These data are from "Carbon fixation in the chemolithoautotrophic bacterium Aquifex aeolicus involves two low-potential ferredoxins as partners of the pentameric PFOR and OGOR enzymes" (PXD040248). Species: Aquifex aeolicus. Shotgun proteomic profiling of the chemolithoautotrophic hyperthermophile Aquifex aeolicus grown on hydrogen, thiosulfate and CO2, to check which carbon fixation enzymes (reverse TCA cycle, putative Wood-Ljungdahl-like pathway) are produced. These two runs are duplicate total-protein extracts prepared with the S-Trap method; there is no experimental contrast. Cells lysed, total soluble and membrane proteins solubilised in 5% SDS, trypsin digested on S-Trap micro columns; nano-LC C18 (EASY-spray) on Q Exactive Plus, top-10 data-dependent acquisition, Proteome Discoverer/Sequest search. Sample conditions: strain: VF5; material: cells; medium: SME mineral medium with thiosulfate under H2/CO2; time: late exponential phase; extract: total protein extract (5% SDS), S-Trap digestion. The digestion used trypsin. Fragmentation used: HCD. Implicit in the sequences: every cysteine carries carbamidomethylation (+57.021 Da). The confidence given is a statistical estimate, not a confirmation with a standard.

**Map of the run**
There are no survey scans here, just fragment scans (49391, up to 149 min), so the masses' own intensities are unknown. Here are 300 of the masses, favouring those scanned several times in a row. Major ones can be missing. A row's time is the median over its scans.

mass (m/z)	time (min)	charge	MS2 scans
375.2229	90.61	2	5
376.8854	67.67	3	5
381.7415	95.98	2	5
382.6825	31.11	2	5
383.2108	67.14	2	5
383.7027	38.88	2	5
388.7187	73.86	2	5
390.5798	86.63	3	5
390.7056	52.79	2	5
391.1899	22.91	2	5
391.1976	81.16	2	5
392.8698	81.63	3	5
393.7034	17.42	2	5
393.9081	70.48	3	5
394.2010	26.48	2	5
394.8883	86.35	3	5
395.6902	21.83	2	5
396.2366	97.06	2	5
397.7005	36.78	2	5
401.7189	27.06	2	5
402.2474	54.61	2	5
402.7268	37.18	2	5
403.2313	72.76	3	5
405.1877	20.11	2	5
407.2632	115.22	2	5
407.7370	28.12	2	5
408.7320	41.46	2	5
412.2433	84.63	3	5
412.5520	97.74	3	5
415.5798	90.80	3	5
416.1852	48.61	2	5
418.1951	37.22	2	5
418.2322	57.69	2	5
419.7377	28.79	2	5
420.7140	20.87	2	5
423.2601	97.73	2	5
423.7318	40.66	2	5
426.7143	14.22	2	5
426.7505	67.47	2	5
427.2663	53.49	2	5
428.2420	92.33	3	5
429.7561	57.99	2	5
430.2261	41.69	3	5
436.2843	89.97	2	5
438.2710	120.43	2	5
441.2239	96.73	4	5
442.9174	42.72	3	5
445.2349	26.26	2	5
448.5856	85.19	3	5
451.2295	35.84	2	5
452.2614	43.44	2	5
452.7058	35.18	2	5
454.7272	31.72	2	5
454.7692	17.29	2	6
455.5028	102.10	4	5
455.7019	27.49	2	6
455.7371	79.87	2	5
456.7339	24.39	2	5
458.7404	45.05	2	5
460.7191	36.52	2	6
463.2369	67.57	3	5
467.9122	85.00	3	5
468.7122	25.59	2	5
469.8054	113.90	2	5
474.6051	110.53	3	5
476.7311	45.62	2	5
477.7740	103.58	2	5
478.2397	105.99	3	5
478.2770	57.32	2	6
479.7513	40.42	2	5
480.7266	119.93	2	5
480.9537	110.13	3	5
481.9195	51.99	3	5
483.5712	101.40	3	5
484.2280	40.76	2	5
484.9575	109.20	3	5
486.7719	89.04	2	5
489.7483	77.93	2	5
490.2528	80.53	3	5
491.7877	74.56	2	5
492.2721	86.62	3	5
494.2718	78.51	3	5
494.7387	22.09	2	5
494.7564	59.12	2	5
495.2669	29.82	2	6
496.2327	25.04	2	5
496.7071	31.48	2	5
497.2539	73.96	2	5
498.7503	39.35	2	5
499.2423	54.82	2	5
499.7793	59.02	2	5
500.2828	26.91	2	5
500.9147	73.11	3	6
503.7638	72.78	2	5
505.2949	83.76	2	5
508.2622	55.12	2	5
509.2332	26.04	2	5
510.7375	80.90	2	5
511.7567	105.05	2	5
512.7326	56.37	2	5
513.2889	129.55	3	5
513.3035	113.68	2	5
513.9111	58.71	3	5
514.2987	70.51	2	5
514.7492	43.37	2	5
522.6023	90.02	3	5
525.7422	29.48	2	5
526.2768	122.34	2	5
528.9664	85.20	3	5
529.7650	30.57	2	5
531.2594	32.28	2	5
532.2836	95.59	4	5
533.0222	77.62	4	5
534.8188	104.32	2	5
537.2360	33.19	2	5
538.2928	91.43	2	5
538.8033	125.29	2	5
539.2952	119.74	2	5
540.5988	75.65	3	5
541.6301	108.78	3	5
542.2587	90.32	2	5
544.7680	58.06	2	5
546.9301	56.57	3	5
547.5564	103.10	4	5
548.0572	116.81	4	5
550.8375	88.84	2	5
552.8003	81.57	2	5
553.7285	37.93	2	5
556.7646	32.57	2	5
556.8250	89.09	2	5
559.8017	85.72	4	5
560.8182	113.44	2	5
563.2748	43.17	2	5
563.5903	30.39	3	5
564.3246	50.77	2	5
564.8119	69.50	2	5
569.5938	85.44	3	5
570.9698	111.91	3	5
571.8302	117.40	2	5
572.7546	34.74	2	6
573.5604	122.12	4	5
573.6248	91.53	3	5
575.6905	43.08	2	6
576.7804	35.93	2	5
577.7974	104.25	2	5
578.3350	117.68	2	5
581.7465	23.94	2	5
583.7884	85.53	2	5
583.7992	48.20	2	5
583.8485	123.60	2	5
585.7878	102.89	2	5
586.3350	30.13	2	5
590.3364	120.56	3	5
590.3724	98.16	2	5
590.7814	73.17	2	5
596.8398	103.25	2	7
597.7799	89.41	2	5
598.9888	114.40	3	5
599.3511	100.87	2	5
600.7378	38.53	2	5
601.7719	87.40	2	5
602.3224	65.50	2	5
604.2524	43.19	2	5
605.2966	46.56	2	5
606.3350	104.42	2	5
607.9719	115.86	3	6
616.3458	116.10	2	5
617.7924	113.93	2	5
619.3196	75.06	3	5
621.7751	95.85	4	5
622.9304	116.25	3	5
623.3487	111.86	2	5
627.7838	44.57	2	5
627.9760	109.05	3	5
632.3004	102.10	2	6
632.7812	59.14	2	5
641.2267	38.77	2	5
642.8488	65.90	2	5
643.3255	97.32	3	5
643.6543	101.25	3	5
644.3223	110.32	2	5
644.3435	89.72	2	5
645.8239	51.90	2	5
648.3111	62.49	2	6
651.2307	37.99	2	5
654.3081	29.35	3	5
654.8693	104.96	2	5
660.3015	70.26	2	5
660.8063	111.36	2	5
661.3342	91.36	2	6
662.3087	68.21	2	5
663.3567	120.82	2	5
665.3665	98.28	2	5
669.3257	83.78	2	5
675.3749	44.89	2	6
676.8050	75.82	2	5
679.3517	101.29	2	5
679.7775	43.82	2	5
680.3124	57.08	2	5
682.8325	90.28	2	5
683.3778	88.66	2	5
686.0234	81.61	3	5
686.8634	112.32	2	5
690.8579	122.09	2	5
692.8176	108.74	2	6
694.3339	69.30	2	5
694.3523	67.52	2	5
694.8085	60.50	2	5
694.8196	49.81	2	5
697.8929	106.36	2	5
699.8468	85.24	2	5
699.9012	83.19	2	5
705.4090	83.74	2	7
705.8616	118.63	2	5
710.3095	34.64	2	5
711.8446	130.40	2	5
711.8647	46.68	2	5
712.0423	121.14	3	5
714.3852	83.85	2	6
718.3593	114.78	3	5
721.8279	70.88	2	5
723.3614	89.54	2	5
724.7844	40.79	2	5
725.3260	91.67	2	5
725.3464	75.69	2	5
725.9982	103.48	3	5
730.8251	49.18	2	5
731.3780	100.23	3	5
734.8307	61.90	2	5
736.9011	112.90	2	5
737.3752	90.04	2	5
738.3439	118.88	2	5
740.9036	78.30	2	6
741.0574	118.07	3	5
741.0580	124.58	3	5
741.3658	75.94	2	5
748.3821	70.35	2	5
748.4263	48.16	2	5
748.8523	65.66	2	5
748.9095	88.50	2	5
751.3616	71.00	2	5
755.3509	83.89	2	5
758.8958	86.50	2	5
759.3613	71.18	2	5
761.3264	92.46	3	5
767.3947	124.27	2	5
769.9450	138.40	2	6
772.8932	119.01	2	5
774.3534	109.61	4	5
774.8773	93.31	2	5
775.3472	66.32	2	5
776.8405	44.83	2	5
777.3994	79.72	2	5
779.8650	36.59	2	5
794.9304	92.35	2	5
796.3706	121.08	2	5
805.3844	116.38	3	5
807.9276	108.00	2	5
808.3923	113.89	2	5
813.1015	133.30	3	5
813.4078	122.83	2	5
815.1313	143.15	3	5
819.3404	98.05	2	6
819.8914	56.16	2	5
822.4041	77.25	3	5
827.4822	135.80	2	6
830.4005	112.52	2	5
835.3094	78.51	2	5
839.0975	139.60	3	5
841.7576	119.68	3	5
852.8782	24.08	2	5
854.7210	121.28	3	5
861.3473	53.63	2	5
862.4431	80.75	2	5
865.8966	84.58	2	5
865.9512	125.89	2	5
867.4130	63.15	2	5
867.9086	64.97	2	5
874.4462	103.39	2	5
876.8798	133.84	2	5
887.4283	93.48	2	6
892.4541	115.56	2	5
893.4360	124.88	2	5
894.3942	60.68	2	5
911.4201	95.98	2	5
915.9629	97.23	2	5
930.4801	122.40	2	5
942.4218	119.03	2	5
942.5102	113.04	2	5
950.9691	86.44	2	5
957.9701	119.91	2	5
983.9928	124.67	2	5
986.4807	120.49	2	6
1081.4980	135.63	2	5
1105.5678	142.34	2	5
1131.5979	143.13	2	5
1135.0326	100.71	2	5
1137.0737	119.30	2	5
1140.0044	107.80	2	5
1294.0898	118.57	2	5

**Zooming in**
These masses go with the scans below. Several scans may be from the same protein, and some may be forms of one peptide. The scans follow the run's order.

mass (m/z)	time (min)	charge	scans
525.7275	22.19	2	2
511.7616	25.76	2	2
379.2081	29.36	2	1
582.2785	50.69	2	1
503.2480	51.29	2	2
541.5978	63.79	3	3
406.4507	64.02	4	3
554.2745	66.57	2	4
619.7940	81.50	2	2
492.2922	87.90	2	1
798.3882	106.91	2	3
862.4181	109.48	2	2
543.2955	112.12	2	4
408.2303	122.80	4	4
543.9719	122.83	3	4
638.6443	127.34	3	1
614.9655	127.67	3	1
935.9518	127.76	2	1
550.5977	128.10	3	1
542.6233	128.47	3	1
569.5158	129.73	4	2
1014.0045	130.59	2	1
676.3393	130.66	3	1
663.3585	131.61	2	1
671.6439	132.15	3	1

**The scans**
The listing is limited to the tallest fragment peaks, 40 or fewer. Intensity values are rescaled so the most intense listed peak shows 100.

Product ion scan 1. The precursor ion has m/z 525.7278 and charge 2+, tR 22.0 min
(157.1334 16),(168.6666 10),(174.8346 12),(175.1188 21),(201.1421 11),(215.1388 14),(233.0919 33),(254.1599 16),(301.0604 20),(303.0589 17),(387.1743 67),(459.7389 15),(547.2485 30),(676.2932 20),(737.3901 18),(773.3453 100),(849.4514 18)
Proposed peptide: YNPEENER (prob. 0.99)
Source protein: NADH-quinone oxidoreductase subunit C/D 2 (nuoC2, O67335)
Assignments: 175.1188: y1; 547.2485: y4; 676.2932: y5; 773.3453: y6; 387.1743: y6(2+)

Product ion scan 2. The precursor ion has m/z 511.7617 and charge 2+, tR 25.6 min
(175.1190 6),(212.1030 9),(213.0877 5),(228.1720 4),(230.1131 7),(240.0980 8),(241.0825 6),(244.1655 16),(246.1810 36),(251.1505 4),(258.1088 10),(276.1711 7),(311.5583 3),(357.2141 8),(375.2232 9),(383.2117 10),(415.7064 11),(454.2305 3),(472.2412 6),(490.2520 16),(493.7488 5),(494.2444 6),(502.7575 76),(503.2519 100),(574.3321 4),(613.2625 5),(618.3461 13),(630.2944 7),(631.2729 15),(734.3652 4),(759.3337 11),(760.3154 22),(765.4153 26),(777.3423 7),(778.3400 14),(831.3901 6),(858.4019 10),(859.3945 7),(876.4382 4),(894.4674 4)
Proposed peptide: QEFKDEVK (prob. 0.99)
Source protein: NADH-quinone oxidoreductase subunit C/D 2 (nuoC2, O67335)
Assignments: 246.1810: y2; 375.2232: y3; 490.2520: y4; 618.3461: y5; 765.4153: y6; 383.2117: y6(2+); 258.1088: b2; 777.3423: b6; 228.1720: y2-H2O; 357.2141: y3-H2O; 472.2412: y4-H2O; 240.0980: b2-H2O; 241.0825: b2-NH3; 630.2944: b5-H2O; 631.2729: b5-NH3; 759.3337: b6-H2O; 760.3154: b6-NH3; 858.4019: b7-H2O; 230.1131: a2; 502.7575: p-H2O(2+); 503.2519: p-NH3(2+); 276.1711: int FK

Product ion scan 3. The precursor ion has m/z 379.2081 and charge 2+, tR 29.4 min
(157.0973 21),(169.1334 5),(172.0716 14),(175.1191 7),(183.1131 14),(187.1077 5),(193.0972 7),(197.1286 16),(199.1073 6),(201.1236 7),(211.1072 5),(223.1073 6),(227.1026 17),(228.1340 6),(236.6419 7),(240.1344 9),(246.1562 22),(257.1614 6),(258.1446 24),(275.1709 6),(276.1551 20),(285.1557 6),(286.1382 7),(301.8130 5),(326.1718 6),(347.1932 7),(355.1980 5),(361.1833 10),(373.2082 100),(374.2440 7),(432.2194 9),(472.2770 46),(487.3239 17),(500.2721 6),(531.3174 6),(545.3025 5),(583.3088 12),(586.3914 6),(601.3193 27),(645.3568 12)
Proposed peptide: GVEVPEK (prob. 0.95)
Source protein: NADH-quinone oxidoreductase subunit C/D 2 (nuoC2, O67335)
Assignments: 276.1551: y2; 373.2082: y3; 472.2770: y4; 236.6419: y4(2+); 601.3193: y5; 157.0973: b2; 286.1382: b3; 355.1980: y3-H2O; 583.3088: y5-H2O; 258.1446: a3; 169.1334: int VP-CO; 197.1286: int VP; 199.1073: int PE-CO; 227.1026: int PE; 326.1718: int EVP

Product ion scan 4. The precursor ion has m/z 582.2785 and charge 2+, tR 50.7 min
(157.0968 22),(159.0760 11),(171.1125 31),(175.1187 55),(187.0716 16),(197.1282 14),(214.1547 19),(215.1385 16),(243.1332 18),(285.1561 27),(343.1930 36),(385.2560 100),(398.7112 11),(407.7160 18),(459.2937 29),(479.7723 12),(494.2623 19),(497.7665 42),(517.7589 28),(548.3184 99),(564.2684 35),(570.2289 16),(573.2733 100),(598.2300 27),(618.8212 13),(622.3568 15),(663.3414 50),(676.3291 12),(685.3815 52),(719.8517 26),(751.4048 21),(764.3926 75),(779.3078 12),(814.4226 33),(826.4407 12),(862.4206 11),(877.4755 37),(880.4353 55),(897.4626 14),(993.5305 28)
Proposed peptide: EGYEHYPLR (prob. 0.99)
Source protein: NADH-quinone oxidoreductase subunit C/D 2 (nuoC2, O67335)
Assignments: 175.1187: y1; 385.2560: y3; 548.3184: y4; 685.3815: y5; 343.1930: y5(2+); 814.4226: y6; 407.7160: y6(2+); 517.7589: y8(2+); 187.0716: b2; 779.3078: b6; 398.7112: y6-H2O(2+); 598.2300: b5-H2O; 159.0760: a2; 573.2733: p-H2O(2+)

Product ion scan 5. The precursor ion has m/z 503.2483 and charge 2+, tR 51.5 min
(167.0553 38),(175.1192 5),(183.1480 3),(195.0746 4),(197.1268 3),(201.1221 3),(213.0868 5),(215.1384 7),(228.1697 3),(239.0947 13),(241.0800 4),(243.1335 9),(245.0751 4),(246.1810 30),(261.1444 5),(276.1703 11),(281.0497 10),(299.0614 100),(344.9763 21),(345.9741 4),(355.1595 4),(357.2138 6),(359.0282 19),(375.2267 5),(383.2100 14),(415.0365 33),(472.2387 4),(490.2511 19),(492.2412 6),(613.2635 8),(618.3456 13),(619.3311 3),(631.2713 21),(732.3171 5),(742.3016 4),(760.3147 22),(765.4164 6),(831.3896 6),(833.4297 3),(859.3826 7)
Relative to scan 2, the neutral mass is about 17.03 Da lighter. Shared peaks include that scan's y2, y3, y4, y5, y6 and y6(2+). Shifted by that mass: that scan's b2 to 241.0800, b6 to 760.3147.
Proposed peptide: [Gln->pyro-Glu]-QEFKDEVK (prob. 0.99)
Source protein: NADH-quinone oxidoreductase subunit C/D 2 (nuoC2, O67335)
Assignments: 246.1810: y2; 375.2267: y3; 490.2511: y4; 618.3456: y5; 765.4164: y6; 383.2100: y6(2+); 241.0800: b2; 631.2713: b5; 760.3147: b6; 859.3826: b7; 228.1697: y2-H2O; 357.2138: y3-H2O; 472.2387: y4-H2O; 613.2635: b5-H2O; 742.3016: b6-H2O; 213.0868: a2; 732.3171: a6; 831.3896: a7

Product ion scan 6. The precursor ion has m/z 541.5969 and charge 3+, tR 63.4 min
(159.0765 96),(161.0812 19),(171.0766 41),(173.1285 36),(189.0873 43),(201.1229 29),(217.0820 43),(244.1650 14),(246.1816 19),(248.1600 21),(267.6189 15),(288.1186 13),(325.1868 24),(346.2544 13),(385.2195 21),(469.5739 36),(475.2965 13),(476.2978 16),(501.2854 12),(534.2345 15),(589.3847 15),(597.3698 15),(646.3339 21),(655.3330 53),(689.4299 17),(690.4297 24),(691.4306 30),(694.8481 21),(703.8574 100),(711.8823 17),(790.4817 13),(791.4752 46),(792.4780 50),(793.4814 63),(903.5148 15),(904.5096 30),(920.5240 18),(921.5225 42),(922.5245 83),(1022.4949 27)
Proposed peptide: TDPPSHDFELVHTK (prob. 0.90)
Source protein: NADH-quinone oxidoreductase subunit C/D 2 (nuoC2, O67335)
Assignments: 248.1600: y2; 385.2195: y3; 597.3698: y5; 655.3330: y11(2+); 703.8574: y12(2+); 469.5739: y12(3+); 217.0820: b2; 694.8481: y12-H2O(2+); 189.0873: a2; 534.2345: int PPSHD

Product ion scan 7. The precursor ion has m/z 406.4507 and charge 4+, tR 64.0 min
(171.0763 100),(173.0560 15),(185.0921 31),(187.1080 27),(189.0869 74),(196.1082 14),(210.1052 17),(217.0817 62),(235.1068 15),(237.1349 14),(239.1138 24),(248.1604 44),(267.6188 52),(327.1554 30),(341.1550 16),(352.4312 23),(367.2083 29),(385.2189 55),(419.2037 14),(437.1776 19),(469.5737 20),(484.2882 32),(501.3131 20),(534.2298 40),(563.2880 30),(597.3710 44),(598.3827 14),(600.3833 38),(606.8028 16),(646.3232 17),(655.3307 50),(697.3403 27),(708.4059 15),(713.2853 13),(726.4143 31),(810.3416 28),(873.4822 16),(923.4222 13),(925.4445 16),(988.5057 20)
Same neutral mass as scan 6, in a different charge state. Shared peaks include scan 6's b2, y2, y3, y5, y11(2+) and y12(3+).
Proposed peptide: TDPPSHDFELVHTK (prob. 0.99)
Source protein: NADH-quinone oxidoreductase subunit C/D 2 (nuoC2, O67335)
Assignments: 248.1604: y2; 385.2189: y3; 484.2882: y4; 597.3710: y5; 726.4143: y6; 873.4822: y7; 988.5057: y8; 563.2880: y9(2+); 606.8028: y10(2+); 655.3307: y11(2+); 469.5737: y12(3+); 352.4312: y12(4+); 217.0817: b2; 367.2083: y3-H2O; 708.4059: y6-H2O; 646.3232: y11-H2O(2+); 189.0869: a2; 185.0921: int PS; 237.1349: int VH; 239.1138: int HT; 419.2037: int PPSH; 437.1776: int PSHD; 534.2298: int PPSHD; 713.2853: int PSHDFE

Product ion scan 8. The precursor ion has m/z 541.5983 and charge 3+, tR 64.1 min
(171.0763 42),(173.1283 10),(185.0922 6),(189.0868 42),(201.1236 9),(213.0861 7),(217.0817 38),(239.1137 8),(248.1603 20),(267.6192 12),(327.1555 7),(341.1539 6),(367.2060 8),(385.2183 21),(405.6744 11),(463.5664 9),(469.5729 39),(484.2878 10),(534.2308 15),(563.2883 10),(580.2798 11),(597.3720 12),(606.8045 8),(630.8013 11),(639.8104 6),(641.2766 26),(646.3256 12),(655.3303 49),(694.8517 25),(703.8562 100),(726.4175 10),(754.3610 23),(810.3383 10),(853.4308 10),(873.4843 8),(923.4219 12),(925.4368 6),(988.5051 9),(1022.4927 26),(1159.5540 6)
The same neutral mass as scan 7, in a different charge state and at about the same time. Shared peaks include that scan's y5, y6, y7, y8, y9(2+), y10(2+), y11(2+) and y12(3+).
Proposed peptide: TDPPSHDFELVHTK (prob. 0.99)
Source protein: NADH-quinone oxidoreductase subunit C/D 2 (nuoC2, O67335)
Assignments: 248.1603: y2; 385.2183: y3; 484.2878: y4; 597.3720: y5; 726.4175: y6; 873.4843: y7; 988.5051: y8; 563.2883: y9(2+); 606.8045: y10(2+); 655.3303: y11(2+); 703.8562: y12(2+); 469.5729: y12(3+); 217.0817: b2; 367.2060: y3-H2O; 646.3256: y11-H2O(2+); 694.8517: y12-H2O(2+); 189.0868: a2; 185.0922: int PS; 213.0861: int DP; 239.1137: int HT; 534.2308: int PPSHD

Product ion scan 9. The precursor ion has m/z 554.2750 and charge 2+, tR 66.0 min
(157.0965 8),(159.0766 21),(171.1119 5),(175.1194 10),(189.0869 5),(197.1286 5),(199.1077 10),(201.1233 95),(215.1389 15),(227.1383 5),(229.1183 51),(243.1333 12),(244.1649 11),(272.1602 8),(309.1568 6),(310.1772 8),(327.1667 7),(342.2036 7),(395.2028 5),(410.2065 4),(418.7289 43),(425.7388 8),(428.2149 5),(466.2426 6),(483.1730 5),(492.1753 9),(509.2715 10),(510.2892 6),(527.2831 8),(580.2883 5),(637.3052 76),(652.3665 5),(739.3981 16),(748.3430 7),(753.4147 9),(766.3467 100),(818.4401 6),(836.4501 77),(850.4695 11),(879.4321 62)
Proposed peptide: DIIEGNAGYR (prob. 0.99)
Source protein: NADH-quinone oxidoreductase subunit C/D 2 (nuoC2, O67335)
Assignments: 175.1194: y1; 395.2028: y3; 466.2426: y4; 580.2883: y5; 637.3052: y6; 766.3467: y7; 879.4321: y8; 229.1183: b2; 342.2036: b3; 748.3430: y7-H2O; 201.1233: a2; 215.1389: int IE-CO; 243.1333: int IE

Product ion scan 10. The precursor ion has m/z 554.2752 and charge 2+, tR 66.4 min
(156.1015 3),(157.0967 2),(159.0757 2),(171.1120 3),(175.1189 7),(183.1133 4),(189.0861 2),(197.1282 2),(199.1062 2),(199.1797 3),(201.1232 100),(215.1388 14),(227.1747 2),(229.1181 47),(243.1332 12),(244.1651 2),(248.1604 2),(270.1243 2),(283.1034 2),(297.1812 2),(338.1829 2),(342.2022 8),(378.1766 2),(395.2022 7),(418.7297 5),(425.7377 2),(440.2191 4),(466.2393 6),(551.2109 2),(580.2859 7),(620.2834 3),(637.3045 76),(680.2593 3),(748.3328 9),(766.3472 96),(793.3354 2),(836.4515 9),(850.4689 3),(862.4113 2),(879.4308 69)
Same precursor as scan 9 and at about the same time. Shared peaks include that scan's b3, y1, y3, y4, y5, y6, y7 and y8.
Proposed peptide: DIIEGNAGYR (prob. 0.99)
Source protein: NADH-quinone oxidoreductase subunit C/D 2 (nuoC2, O67335)
Assignments: 175.1189: y1; 338.1829: y2; 395.2022: y3; 466.2393: y4; 580.2859: y5; 637.3045: y6; 766.3472: y7; 879.4308: y8; 440.2191: y8(2+); 229.1181: b2; 342.2022: b3; 378.1766: y3-NH3; 620.2834: y6-NH3; 748.3328: y7-H2O; 862.4113: y8-NH3; 201.1232: a2; 199.1797: int II-CO; 215.1388: int IE-CO; 227.1747: int II; 243.1332: int IE

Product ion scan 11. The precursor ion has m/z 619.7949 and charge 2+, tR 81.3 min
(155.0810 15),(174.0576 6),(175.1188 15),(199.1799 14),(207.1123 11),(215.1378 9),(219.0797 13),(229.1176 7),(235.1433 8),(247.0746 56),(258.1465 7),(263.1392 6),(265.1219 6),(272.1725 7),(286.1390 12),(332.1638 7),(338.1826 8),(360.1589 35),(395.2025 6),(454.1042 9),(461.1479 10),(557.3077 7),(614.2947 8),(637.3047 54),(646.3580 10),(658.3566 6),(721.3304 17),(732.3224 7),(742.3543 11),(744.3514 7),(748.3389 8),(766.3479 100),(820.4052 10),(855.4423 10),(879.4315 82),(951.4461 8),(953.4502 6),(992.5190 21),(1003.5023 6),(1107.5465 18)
Against scan 10, the neutral mass is about 131.04 Da heavier. The peaks in common include that scan's y1, y2, y3, y6, y7 and y8. Moved by the same mass: scan 10's b2 to 360.1589 (b3 here).
Proposed peptide: MDIIEGNAGYR (prob. 0.99)
Source protein: NADH-quinone oxidoreductase subunit C/D 2 (nuoC2, O67335)
Assignments: 175.1188: y1; 338.1826: y2; 395.2025: y3; 637.3047: y6; 766.3479: y7; 879.4315: y8; 992.5190: y9; 1107.5465: y10; 247.0746: b2; 360.1589: b3; 748.3389: y7-H2O; 219.0797: a2; 332.1638: a3; 229.1176: int DI

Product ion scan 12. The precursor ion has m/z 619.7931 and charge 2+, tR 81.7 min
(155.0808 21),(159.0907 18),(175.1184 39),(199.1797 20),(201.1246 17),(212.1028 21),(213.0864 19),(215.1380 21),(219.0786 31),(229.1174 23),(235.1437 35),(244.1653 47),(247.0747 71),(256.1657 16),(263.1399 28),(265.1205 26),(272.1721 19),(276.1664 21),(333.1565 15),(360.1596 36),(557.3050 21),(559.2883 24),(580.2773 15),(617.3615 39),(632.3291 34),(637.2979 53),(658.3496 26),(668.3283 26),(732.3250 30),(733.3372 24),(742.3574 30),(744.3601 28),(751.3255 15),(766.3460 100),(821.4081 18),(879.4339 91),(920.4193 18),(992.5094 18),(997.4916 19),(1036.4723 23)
Same precursor as scan 11 and at about the same time. Shared peaks include that scan's b2, b3, y1, y6, y7, y8 and y9.
Proposed peptide: MDIIEGNAGYR (prob. 0.99)
Source protein: NADH-quinone oxidoreductase subunit C/D 2 (nuoC2, O67335)
Assignments: 175.1184: y1; 580.2773: y5; 637.2979: y6; 766.3460: y7; 879.4339: y8; 992.5094: y9; 247.0747: b2; 360.1596: b3; 219.0786: a2

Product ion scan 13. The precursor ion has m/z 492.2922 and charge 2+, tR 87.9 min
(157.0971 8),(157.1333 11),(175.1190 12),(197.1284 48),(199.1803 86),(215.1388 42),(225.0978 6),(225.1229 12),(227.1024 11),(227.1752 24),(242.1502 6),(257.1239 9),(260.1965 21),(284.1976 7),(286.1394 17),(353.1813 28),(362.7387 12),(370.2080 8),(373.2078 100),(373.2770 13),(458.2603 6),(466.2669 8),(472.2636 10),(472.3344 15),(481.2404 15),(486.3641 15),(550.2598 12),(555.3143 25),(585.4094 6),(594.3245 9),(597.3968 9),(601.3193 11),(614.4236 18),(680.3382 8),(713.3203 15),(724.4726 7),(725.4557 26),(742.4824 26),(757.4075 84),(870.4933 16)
Proposed peptide: LLGVEVPEK (prob. 0.99)
Source protein: NADH-quinone oxidoreductase subunit C/D 2 (nuoC2, O67335)
Assignments: 373.2078: y3; 601.3193: y5; 757.4075: y7; 870.4933: y8; 227.1752: b2; 284.1976: b3; 199.1803: a2; 157.0971: int GV; 197.1284: int VP; 227.1024: int PE; 286.1394: int GVE
Apparently also in the isolation window: SHPDIYPIPPDVK (3+), giving 225.0978: b2; 458.2603: y4; 550.2598: b5; 555.3143: y5; 713.3203: b6

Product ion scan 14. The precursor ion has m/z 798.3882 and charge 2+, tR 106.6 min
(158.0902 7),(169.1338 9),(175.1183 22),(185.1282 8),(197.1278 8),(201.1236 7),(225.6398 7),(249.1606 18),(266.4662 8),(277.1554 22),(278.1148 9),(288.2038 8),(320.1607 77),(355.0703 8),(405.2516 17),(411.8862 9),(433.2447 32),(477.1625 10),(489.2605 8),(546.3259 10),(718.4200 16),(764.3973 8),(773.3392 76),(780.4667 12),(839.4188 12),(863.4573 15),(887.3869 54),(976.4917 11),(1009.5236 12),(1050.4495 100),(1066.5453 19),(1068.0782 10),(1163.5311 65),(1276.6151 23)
Proposed peptide: GVYILYNPEENER (prob. 0.99)
Source protein: NADH-quinone oxidoreductase subunit C/D 2 (nuoC2, O67335)
Assignments: 175.1183: y1; 773.3392: y6; 887.3869: y7; 1050.4495: y8; 1163.5311: y9; 1276.6151: y10; 320.1607: b3; 433.2447: b4; 546.3259: b5; 158.0902: y1-NH3; 405.2516: a4; 249.1606: int YI-CO; 277.1554: int YI; 278.1148: int YN

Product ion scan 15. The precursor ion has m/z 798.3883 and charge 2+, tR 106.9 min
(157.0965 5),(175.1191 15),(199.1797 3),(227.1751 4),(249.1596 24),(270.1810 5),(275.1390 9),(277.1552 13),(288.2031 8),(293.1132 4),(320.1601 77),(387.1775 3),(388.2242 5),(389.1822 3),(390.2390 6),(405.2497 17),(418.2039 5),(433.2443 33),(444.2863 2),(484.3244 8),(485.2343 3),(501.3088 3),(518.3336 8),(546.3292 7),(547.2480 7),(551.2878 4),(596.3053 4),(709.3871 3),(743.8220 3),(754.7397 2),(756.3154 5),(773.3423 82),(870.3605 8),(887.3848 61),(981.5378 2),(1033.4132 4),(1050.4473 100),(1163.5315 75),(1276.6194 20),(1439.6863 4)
Same precursor as scan 14 and at about the same time. Shared peaks include that scan's b4, b5, y1, y6, y7, y8, y9 and y10.
Proposed peptide: GVYILYNPEENER (prob. 0.99)
Source protein: NADH-quinone oxidoreductase subunit C/D 2 (nuoC2, O67335)
Assignments: 175.1191: y1; 418.2039: y3; 547.2480: y4; 773.3423: y6; 387.1775: y6(2+); 887.3848: y7; 1050.4473: y8; 1163.5315: y9; 1276.6194: y10; 1439.6863: y11; 157.0965: b2; 320.1601: b3; 433.2443: b4; 546.3292: b5; 709.3871: b6; 756.3154: y6-NH3; 870.3605: y7-NH3; 1033.4132: y8-NH3; 405.2497: a4; 518.3336: a5; 199.1797: int IL-CO; 227.1751: int IL; 249.1596: int YI-CO; 277.1552: int YI; 390.2390: int YIL

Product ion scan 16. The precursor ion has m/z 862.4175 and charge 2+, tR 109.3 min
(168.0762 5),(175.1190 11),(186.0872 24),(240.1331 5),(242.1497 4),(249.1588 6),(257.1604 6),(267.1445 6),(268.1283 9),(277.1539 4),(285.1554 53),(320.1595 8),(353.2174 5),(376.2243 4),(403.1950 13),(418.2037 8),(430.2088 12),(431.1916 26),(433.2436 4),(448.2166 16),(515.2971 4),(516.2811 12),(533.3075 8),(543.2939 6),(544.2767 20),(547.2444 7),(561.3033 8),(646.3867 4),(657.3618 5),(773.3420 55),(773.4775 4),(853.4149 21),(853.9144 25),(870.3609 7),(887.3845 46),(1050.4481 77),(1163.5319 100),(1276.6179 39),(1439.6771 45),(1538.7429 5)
Against scan 15, this peptide measures about 128.06 Da heavier. Shared peaks include scan 15's y3, y4, y6, y7, y8, y9, y10 and y11. Moved by the same mass: scan 15's b2 to 285.1554 (b3 here), b3 to 448.2166 (b4 here), b4 to 561.3033 (b5 here).
Proposed peptide: QGVYILYNPEENER (prob. 0.99)
Source protein: NADH-quinone oxidoreductase subunit C/D 2 (nuoC2, O67335)
Assignments: 175.1190: y1; 418.2037: y3; 547.2444: y4; 773.3420: y6; 887.3845: y7; 1050.4481: y8; 1163.5319: y9; 1276.6179: y10; 1439.6771: y11; 1538.7429: y12; 186.0872: b2; 285.1554: b3; 448.2166: b4; 561.3033: b5; 870.3609: y7-NH3; 168.0762: b2-H2O; 267.1445: b3-H2O; 268.1283: b3-NH3; 430.2088: b4-H2O; 431.1916: b4-NH3; 543.2939: b5-H2O; 544.2767: b5-NH3; 657.3618: b6-NH3; 257.1604: a3; 533.3075: a5; 853.4149: p-H2O(2+); 249.1588: int YI-CO; 277.1539: int YI; 320.1595: int GVY; 376.2243: int VYI; 433.2436: int GVYI; 853.9144: p-H2O(2+) iso1

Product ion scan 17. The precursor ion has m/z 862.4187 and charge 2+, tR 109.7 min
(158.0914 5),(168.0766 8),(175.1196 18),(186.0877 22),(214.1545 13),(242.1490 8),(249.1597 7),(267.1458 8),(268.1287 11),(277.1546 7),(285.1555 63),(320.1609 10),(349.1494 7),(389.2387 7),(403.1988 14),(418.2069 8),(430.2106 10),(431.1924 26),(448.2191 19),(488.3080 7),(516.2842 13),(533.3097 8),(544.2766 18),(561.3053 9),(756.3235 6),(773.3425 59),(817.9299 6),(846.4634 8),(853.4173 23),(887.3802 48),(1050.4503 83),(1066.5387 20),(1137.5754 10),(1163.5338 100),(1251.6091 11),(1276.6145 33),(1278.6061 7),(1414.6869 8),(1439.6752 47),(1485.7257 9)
The same precursor as scan 16 and at about the same time. Shared peaks include scan 16's y1, y3, y6, y7, y8, y9, y10 and y11.
Proposed peptide: QGVYILYNPEENER (prob. 0.99)
Source protein: NADH-quinone oxidoreductase subunit C/D 2 (nuoC2, O67335)
Assignments: 175.1196: y1; 418.2069: y3; 773.3425: y6; 887.3802: y7; 1050.4503: y8; 1163.5338: y9; 1276.6145: y10; 1439.6752: y11; 186.0877: b2; 285.1555: b3; 448.2191: b4; 561.3053: b5; 756.3235: y6-NH3; 168.0766: b2-H2O; 267.1458: b3-H2O; 268.1287: b3-NH3; 430.2106: b4-H2O; 431.1924: b4-NH3; 544.2766: b5-NH3; 158.0914: a2; 533.3097: a5; 853.4173: p-H2O(2+); 249.1597: int YI-CO; 277.1546: int YI; 320.1609: int GVY

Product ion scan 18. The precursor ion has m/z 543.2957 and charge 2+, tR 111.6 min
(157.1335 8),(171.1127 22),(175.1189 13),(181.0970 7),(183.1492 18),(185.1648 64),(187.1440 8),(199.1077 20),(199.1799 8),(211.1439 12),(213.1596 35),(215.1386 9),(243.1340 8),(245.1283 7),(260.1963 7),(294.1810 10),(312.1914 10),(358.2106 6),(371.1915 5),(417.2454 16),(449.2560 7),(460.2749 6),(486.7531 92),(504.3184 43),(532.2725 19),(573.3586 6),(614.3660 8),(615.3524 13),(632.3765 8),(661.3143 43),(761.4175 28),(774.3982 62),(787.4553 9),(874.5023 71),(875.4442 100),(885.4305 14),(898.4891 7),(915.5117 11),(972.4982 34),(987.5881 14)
Proposed peptide: LPTLEDLER (prob. 0.99)
Source protein: NADH-quinone oxidoreductase subunit C/D 2 (nuoC2, O67335)
Assignments: 175.1189: y1; 417.2454: y3; 532.2725: y4; 661.3143: y5; 774.3982: y6; 875.4442: y7; 972.4982: y8; 486.7531: y8(2+); 211.1439: b2; 312.1914: b3; 294.1810: b3-H2O; 183.1492: a2; 171.1127: int PT-CO; 181.0970: int PT-H2O; 187.1440: int TL-CO; 199.1077: int PT; 215.1386: int TL; 243.1340: int LE
Apparently also in the isolation window: VLLEQPFIK (2+), giving 213.1596: b2; 260.1963: y2; 504.3184: y4; 632.3765: y5; 761.4175: y6; 874.5023: y7; 987.5881: y8

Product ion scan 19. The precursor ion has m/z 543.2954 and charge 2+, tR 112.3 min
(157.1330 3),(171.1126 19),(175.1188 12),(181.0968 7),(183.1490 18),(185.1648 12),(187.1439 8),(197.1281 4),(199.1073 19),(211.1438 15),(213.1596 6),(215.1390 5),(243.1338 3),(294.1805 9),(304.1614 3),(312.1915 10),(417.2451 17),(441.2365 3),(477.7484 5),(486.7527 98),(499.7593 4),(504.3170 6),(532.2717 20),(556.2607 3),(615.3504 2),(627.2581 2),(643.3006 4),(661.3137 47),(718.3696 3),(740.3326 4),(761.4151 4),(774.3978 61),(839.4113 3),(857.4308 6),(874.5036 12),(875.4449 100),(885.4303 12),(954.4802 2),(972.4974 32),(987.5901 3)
The same precursor as scan 18. The peaks in common include scan 18's y1, y3, y4, y5, y6, y7, y8 and y8(2+).
Proposed peptide: LPTLEDLER (prob. 0.99)
Source protein: NADH-quinone oxidoreductase subunit C/D 2 (nuoC2, O67335)
Assignments: 175.1188: y1; 304.1614: y2; 417.2451: y3; 532.2717: y4; 661.3137: y5; 774.3978: y6; 875.4449: y7; 972.4974: y8; 486.7527: y8(2+); 211.1438: b2; 312.1915: b3; 643.3006: y5-H2O; 857.4308: y7-H2O; 954.4802: y8-H2O; 477.7484: y8-H2O(2+); 294.1805: b3-H2O; 183.1490: a2; 171.1126: int PT-CO; 181.0968: int PT-H2O; 187.1439: int TL-CO; 197.1281: int TL-H2O; 199.1073: int PT; 215.1390: int TL; 243.1338: int LE; 441.2365: int PTLE; 556.2607: int PTLED

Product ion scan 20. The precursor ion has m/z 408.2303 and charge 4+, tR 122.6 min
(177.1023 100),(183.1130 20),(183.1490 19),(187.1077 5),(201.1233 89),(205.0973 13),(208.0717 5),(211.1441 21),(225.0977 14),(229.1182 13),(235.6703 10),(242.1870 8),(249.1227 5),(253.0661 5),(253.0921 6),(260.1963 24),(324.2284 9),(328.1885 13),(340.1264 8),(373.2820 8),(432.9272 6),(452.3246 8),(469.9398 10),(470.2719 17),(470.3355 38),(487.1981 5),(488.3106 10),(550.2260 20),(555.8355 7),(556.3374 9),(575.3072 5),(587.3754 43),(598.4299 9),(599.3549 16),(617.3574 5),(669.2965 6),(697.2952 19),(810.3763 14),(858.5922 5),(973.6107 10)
Proposed peptide: GFEVSHDFLKPLLK (prob. 0.99)
Source protein: NADH-quinone oxidoreductase subunit C/D 2 (nuoC2, O67335)
Assignments: 260.1963: y2; 373.2820: y3; 470.3355: y4; 235.6703: y4(2+); 598.4299: y5; 858.5922: y7; 973.6107: y8; 555.8355: y9(2+); 599.3549: y10(2+); 432.9272: y11(3+); 205.0973: b2; 242.1870: y2-H2O; 452.3246: y4-H2O; 177.1023: a2; 324.2284: int PLL; 340.1264: int SHD; 487.1981: int SHDF; 556.3374: y9(2+) iso1

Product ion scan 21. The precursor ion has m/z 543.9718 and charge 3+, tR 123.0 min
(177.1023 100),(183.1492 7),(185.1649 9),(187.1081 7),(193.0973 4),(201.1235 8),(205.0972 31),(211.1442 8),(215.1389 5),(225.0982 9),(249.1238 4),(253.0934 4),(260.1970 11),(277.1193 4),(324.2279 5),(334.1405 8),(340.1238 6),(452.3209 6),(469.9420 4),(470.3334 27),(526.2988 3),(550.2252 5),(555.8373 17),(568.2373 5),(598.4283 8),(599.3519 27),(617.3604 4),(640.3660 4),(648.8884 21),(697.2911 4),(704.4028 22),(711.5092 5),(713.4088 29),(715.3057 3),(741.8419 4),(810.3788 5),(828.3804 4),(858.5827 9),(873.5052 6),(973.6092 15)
The same neutral mass as scan 20, at another charge and at about the same time. The peaks in common include that scan's b2, y2, y4, y5, y7, y8, y9(2+) and y10(2+).
Proposed peptide: GFEVSHDFLKPLLK (prob. 0.99)
Source protein: NADH-quinone oxidoreductase subunit C/D 2 (nuoC2, O67335)
Assignments: 260.1970: y2; 470.3334: y4; 598.4283: y5; 711.5092: y6; 858.5827: y7; 973.6092: y8; 555.8373: y9(2+); 599.3519: y10(2+); 648.8884: y11(2+); 713.4088: y12(2+); 205.0972: b2; 334.1405: b3; 452.3209: y4-H2O; 704.4028: y12-H2O(2+); 177.1023: a2; 183.1492: int PL-CO; 187.1081: int VS; 211.1442: int PL; 225.0982: int SH; 249.1238: int FE-CO; 253.0934: int HD; 277.1193: int FE; 324.2279: int PLL; 340.1238: int SHD

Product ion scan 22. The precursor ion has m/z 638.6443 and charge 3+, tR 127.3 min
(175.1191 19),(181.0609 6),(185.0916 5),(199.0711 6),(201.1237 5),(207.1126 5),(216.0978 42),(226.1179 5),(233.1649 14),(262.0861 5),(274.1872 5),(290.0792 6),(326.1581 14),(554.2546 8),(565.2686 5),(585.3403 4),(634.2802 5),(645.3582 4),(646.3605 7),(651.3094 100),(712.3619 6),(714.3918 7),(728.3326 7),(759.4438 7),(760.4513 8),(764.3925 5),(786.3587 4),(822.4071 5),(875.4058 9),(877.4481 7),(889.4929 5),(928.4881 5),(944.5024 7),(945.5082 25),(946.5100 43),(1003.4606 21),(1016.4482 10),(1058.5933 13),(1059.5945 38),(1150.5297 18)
Proposed peptide: AENLHYFQFIPYTDR (prob. 0.99)
Source protein: NADH-quinone oxidoreductase subunit C/D 2 (nuoC2, O67335)
Assignments: 175.1191: y1; 554.2546: y4; 651.3094: y5; 326.1581: y5(2+); 764.3925: y6; 565.2686: b5; 728.3326: b6; 875.4058: b7; 1003.4606: b8; 1150.5297: b9; 634.2802: y5-NH3

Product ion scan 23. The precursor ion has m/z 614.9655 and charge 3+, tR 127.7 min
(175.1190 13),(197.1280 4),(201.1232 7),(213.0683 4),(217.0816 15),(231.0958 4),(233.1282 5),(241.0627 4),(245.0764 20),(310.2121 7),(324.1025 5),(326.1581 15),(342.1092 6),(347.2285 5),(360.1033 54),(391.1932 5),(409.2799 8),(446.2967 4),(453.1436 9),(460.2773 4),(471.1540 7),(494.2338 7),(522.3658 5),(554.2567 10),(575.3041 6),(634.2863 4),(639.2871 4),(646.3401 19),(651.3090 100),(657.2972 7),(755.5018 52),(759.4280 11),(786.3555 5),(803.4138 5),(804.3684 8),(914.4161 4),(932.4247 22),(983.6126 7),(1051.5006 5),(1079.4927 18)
Against scan 22, the neutral mass is about 71.04 Da lighter. Shared peaks include scan 22's y1, y4, y5 and y5(2+). Moved by the same mass: that scan's b5 to 494.2338 (b4 here), b6 to 657.2972 (b5 here), b7 to 804.3684 (b6 here), b8 to 932.4247 (b7 here), b9 to 1079.4927 (b8 here).
Proposed peptide: ENLHYFQFIPYTDR (prob. 0.99)
Source protein: NADH-quinone oxidoreductase subunit C/D 2 (nuoC2, O67335)
Assignments: 175.1190: y1; 391.1932: y3; 554.2567: y4; 651.3090: y5; 326.1581: y5(2+); 494.2338: b4; 657.2972: b5; 804.3684: b6; 932.4247: b7; 1079.4927: b8; 634.2863: y5-NH3; 639.2871: b5-H2O; 786.3555: b6-H2O; 914.4161: b7-H2O; 1051.5006: a8; 217.0816: int TD

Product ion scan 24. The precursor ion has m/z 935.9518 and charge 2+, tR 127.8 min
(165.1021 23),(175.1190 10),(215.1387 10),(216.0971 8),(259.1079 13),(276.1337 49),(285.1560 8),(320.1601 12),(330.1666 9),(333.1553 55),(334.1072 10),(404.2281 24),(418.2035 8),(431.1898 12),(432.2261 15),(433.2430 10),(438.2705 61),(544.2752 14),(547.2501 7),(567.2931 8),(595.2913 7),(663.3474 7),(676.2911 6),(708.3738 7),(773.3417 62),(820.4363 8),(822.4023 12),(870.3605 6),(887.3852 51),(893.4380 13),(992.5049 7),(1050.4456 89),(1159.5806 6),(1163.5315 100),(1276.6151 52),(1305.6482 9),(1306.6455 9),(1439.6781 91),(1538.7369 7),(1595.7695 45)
Compared with scan 17, this peptide measures about 147.07 Da heavier. Recurring here: scan 17's y1, y3, y6, y7, y8, y9, y10 and y11. Moved by the same mass: that scan's b2 to 333.1553 (b3 here), b3 to 432.2261 (b4 here), b4 to 595.2913 (b5 here), b5 to 708.3738 (b6 here).
Proposed peptide: FQGVYILYNPEENER (prob. 0.99)
Source protein: NADH-quinone oxidoreductase subunit C/D 2 (nuoC2, O67335)
Assignments: 175.1190: y1; 418.2035: y3; 547.2501: y4; 676.2911: y5; 773.3417: y6; 887.3852: y7; 1050.4456: y8; 1163.5315: y9; 1276.6151: y10; 1439.6781: y11; 1538.7369: y12; 1595.7695: y13; 276.1337: b2; 333.1553: b3; 432.2261: b4; 595.2913: b5; 708.3738: b6; 870.3605: y7-NH3; 259.1079: b2-NH3; 1306.6455: b11-H2O; 404.2281: a4; 567.2931: a5; 285.1560: int QGV; 320.1601: int GVY; 433.2430: int GVYI
Apparently also in the isolation window: TIDFSALEVAPGDDPPPK (2+), giving 215.1387: b2; 330.1666: b3; 438.2705: y4; 822.4023: y8; 893.4380: y9; 992.5049: y10

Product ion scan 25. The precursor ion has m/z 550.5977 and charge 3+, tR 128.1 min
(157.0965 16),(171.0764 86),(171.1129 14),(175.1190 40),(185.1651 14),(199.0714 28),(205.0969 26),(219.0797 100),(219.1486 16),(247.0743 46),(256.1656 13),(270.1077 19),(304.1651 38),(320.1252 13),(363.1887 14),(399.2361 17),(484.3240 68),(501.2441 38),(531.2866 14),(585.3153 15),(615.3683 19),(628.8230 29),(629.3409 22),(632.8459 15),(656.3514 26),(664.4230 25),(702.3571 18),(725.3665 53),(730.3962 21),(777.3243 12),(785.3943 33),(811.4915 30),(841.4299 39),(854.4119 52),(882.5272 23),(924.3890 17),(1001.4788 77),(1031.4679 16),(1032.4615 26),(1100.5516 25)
Proposed peptide: DMFGVVFEGHENLR (prob. 0.99)
Source protein: NADH-quinone oxidoreductase subunit C/D 2 (nuoC2, O67335)
Assignments: 175.1190: y1; 531.2866: y4; 725.3665: y6; 363.1887: y6(2+); 854.4119: y7; 1001.4788: y8; 501.2441: y8(2+); 1100.5516: y9; 628.8230: y11(2+); 702.3571: y12(2+); 247.0743: b2; 219.0797: a2; 157.0965: int GV; 205.0969: int FG; 256.1656: int GVV; 304.1651: int FGV

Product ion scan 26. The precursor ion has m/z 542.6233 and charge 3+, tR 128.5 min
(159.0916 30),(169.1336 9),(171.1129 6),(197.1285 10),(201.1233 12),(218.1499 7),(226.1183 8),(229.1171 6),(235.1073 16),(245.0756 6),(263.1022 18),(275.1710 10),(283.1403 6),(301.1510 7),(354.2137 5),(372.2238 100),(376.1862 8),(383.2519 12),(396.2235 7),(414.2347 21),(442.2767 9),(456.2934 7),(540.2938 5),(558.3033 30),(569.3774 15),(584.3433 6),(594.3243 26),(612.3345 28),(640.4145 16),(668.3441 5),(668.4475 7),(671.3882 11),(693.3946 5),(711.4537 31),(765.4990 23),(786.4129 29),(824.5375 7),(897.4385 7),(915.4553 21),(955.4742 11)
Proposed peptide: DGKLPTVEDLWPGAK (prob. 0.99)
Source protein: NADH-quinone oxidoreductase subunit C/D 2 (nuoC2, O67335)
Assignments: 218.1499: y2; 275.1710: y3; 372.2238: y4; 558.3033: y5; 671.3882: y6; 786.4129: y7; 915.4553: y8; 301.1510: b3; 414.2347: b4; 612.3345: b6; 955.4742: b9; 201.1233: y2-NH3; 354.2137: y4-H2O; 897.4385: y8-H2O; 283.1403: b3-H2O; 396.2235: b4-H2O; 594.3243: b6-H2O; 693.3946: b7-H2O; 584.3433: a6; 226.1183: int PGA; 229.1171: int VE; 245.0756: int ED; 159.0916: imm(W)

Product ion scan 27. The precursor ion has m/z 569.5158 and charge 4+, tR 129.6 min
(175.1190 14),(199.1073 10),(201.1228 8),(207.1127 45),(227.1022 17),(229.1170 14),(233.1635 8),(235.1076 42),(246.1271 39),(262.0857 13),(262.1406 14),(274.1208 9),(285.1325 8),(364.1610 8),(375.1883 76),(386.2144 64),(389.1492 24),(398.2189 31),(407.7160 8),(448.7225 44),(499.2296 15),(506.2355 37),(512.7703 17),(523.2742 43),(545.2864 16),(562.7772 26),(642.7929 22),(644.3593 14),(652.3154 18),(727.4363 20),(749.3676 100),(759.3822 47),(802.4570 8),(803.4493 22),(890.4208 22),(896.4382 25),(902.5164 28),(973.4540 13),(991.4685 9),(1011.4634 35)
Proposed peptide: FLHFVDMTCIDFPEHPNR (prob. 0.99)
Source protein: NADH-quinone oxidoreductase subunit C/D 2 (nuoC2, O67335)
Assignments: 175.1190: y1; 386.2144: y3; 523.2742: y4; 262.1406: y4(2+); 652.3154: y5; 749.3676: y6; 375.1883: y6(2+); 896.4382: y7; 448.7225: y7(2+); 1011.4634: y8; 506.2355: y8(2+); 562.7772: y9(2+); 642.7929: y10(2+); 398.2189: b3; 545.2864: b4; 644.3593: b5; 759.3822: b6; 890.4208: b7; 991.4685: b8; 973.4540: b8-H2O; 233.1635: a2; 199.1073: int PE-CO; 201.1228: int ID-CO; 227.1022: int PE; 229.1170: int ID; 246.1271: int CI-CO; 262.0857: int TC; 274.1208: int CI; 285.1325: int HF; 364.1610: int PEH; 389.1492: int CID; 499.2296: int HFVD

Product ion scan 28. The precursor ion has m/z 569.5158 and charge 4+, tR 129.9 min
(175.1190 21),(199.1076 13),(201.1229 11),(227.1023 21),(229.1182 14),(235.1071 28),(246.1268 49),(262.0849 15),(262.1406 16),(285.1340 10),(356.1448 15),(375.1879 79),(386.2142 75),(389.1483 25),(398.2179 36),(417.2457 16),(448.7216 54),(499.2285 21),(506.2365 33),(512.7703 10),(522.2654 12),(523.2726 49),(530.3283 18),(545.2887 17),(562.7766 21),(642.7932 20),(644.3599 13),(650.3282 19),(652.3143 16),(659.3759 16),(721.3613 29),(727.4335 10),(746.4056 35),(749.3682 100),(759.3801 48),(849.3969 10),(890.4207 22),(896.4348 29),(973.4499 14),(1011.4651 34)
Same precursor as scan 27 and at about the same time. Shared peaks include that scan's y6, y6(2+), y7, y7(2+), y8, y8(2+), y9(2+) and y10(2+).
Proposed peptide: FLHFVDMTCIDFPEHPNR (prob. 0.99)
Source protein: NADH-quinone oxidoreductase subunit C/D 2 (nuoC2, O67335)
Assignments: 175.1190: y1; 386.2142: y3; 523.2726: y4; 262.1406: y4(2+); 652.3143: y5; 749.3682: y6; 375.1879: y6(2+); 896.4348: y7; 448.7216: y7(2+); 1011.4651: y8; 506.2365: y8(2+); 562.7766: y9(2+); 642.7932: y10(2+); 398.2179: b3; 545.2887: b4; 644.3599: b5; 759.3801: b6; 890.4207: b7; 973.4499: b8-H2O; 199.1076: int PE-CO; 201.1229: int ID-CO; 227.1023: int PE; 229.1182: int ID; 262.0849: int TC; 285.1340: int HF; 389.1483: int CID; 499.2285: int HFVD

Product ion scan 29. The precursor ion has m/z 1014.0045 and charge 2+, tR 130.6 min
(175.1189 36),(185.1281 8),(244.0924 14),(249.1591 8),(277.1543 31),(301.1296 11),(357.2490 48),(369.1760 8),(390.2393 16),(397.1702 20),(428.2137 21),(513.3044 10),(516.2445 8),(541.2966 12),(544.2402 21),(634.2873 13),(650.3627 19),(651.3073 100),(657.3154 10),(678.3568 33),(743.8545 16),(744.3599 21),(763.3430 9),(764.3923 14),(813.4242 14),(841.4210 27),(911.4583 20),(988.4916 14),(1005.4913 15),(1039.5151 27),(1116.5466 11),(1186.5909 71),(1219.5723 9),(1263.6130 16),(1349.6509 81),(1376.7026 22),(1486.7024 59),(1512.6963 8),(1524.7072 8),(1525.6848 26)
Relative to scan 22, this peptide measures about 113.08 Da heavier. Shared peaks include that scan's y1, y5 and y6. Shifted by that mass: scan 22's b5 to 678.3568 (b6 here), b6 to 841.4210 (b7 here), b7 to 988.4916 (b8 here), b8 to 1116.5466 (b9 here), b9 to 1263.6130 (b10 here).
Proposed peptide: LAENLHYFQFIPYTDR (prob. 0.99)
Source protein: NADH-quinone oxidoreductase subunit C/D 2 (nuoC2, O67335)
Assignments: 175.1189: y1; 651.3073: y5; 764.3923: y6; 911.4583: y7; 1039.5151: y8; 1186.5909: y9; 1349.6509: y10; 1486.7024: y11; 743.8545: y11(2+); 185.1281: b2; 428.2137: b4; 541.2966: b5; 678.3568: b6; 841.4210: b7; 988.4916: b8; 1116.5466: b9; 1263.6130: b10; 1376.7026: b11; 634.2873: y5-NH3; 513.3044: a5; 650.3627: a6; 813.4242: a7; 1005.4913: p-NH3(2+); 244.0924: int EN; 301.1296: int HY; 744.3599: y11(2+) iso1

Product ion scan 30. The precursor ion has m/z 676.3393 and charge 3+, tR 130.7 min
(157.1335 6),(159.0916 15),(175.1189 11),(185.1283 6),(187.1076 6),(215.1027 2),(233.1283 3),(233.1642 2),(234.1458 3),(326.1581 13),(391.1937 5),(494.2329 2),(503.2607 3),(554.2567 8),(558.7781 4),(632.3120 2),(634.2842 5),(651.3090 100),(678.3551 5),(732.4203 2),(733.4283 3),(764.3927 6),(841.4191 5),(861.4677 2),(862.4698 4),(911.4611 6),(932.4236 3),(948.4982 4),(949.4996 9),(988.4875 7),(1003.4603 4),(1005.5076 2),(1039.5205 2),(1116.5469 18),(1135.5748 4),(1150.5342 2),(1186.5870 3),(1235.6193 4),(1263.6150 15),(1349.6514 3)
The same neutral mass as scan 29, at another charge and at about the same time. The peaks in common include scan 29's b10, y1, y5, y6, y7, y8, y9 and y10.
Proposed peptide: LAENLHYFQFIPYTDR (prob. 0.99)
Source protein: NADH-quinone oxidoreductase subunit C/D 2 (nuoC2, O67335)
Assignments: 175.1189: y1; 391.1937: y3; 554.2567: y4; 651.3090: y5; 326.1581: y5(2+); 764.3927: y6; 911.4611: y7; 1039.5205: y8; 1186.5870: y9; 1349.6514: y10; 185.1283: b2; 678.3551: b6; 841.4191: b7; 988.4875: b8; 1116.5469: b9; 558.7781: b9(2+); 1263.6150: b10; 632.3120: b10(2+); 634.2842: y5-NH3; 157.1335: a2; 1235.6193: a10; 494.2329: int ENLH

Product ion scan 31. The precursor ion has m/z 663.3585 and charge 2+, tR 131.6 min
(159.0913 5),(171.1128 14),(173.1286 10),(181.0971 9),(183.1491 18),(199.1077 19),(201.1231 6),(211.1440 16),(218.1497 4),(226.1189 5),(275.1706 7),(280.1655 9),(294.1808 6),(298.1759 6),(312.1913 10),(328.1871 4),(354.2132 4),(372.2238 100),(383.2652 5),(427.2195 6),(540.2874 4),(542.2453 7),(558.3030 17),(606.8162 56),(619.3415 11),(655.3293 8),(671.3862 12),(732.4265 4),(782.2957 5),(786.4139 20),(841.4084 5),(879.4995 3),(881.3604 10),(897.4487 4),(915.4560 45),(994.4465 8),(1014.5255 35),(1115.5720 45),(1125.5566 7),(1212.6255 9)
Against scan 26, the neutral mass is about 300.15 Da lighter. The peaks in common include scan 26's y2, y3, y4, y5, y6, y7 and y8. Moved by the same mass: that scan's b6 to 312.1913 (b3 here), b9 to 655.3293 (b6 here).
Proposed peptide: LPTVEDLWPGAK (prob. 0.99)
Source protein: NADH-quinone oxidoreductase subunit C/D 2 (nuoC2, O67335)
Assignments: 218.1497: y2; 275.1706: y3; 372.2238: y4; 558.3030: y5; 671.3862: y6; 786.4139: y7; 915.4560: y8; 1014.5255: y9; 1115.5720: y10; 1212.6255: y11; 606.8162: y11(2+); 211.1440: b2; 312.1913: b3; 655.3293: b6; 201.1231: y2-NH3; 354.2132: y4-H2O; 897.4487: y8-H2O; 294.1808: b3-H2O; 183.1491: a2; 171.1128: int PT-CO; 181.0971: int PT-H2O; 199.1077: int PT; 226.1189: int PGA; 280.1655: int PTV-H2O; 298.1759: int PTV; 427.2195: int PTVE; 542.2453: int PTVED; 159.0913: imm(W)

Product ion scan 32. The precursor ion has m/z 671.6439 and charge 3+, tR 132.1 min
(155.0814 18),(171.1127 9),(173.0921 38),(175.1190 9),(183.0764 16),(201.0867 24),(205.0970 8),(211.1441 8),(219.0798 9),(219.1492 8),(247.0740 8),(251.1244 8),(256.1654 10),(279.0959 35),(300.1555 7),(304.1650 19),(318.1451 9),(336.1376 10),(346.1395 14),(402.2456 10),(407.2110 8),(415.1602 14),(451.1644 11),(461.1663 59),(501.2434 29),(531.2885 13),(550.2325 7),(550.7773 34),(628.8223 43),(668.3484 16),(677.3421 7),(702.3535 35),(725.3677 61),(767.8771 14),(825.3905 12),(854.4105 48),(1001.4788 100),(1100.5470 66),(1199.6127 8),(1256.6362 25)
Compared with scan 25, this peptide measures about 363.14 Da heavier. The peaks in common include that scan's y4, y6, y7, y8, y8(2+), y9, y11(2+) and y12(2+).
Proposed peptide: EAYDMFGVVFEGHENLR (prob. 0.99)
Source protein: NADH-quinone oxidoreductase subunit C/D 2 (nuoC2, O67335)
Assignments: 175.1190: y1; 402.2456: y3; 531.2885: y4; 668.3484: y5; 725.3677: y6; 854.4105: y7; 1001.4788: y8; 501.2434: y8(2+); 1100.5470: y9; 550.7773: y9(2+); 1199.6127: y10; 1256.6362: y11; 628.8223: y11(2+); 702.3535: y12(2+); 767.8771: y13(2+); 825.3905: y14(2+); 201.0867: b2; 183.0764: b2-H2O; 346.1395: b3-H2O; 461.1663: b4-H2O; 173.0921: a2; 205.0970: int FG; 219.0798: int DM-CO; 247.0740: int DM; 256.1654: int GVV; 279.0959: int YD; 304.1650: int FGV; 336.1376: int MFG; 451.1644: int DMFG

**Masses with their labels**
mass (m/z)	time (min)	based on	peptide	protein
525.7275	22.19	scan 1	YNPEENER	nuoC2
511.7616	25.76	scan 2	QEFKDEVK	nuoC2
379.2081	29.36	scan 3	GVEVPEK	nuoC2
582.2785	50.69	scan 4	EGYEHYPLR	nuoC2
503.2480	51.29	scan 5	[Gln->pyro-Glu]-QEFKDEVK	nuoC2
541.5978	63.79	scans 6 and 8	TDPPSHDFELVHTK	nuoC2
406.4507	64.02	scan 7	TDPPSHDFELVHTK	nuoC2
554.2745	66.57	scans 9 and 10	DIIEGNAGYR	nuoC2
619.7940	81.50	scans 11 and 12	MDIIEGNAGYR	nuoC2
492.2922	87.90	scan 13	LLGVEVPEK	nuoC2
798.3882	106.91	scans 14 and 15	GVYILYNPEENER	nuoC2
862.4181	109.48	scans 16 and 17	QGVYILYNPEENER	nuoC2
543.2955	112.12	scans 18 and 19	LPTLEDLER	nuoC2
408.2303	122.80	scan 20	GFEVSHDFLKPLLK	nuoC2
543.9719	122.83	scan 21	GFEVSHDFLKPLLK	nuoC2
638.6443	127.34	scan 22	AENLHYFQFIPYTDR	nuoC2
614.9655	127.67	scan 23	ENLHYFQFIPYTDR	nuoC2
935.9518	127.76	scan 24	FQGVYILYNPEENER	nuoC2
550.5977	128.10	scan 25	DMFGVVFEGHENLR	nuoC2
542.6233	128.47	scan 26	DGKLPTVEDLWPGAK	nuoC2
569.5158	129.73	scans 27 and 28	FLHFVDMTCIDFPEHPNR	nuoC2
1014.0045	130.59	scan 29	LAENLHYFQFIPYTDR	nuoC2
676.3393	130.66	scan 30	LAENLHYFQFIPYTDR	nuoC2
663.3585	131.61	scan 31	LPTVEDLWPGAK	nuoC2
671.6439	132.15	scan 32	EAYDMFGVVFEGHENLR	nuoC2

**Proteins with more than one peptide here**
- Scans 1, 2, 3, 4, 5, 6, 7, 8, 9, 10, 11, 12, 13, 14, 15, 16, 17, 18, 19, 20, 21, 22, 23, 24, 25, 26, 27, 28, 29, 30, 31 and 32: 21 peptides of NADH-quinone oxidoreductase subunit C/D 2 (nuoC2, O67335). These scans cover residues 14-21, 30-43, 51-83, 92-106, 111-127, 133-141, 165-187, 242-257, 277-285 and 330-340 of its 586 residues.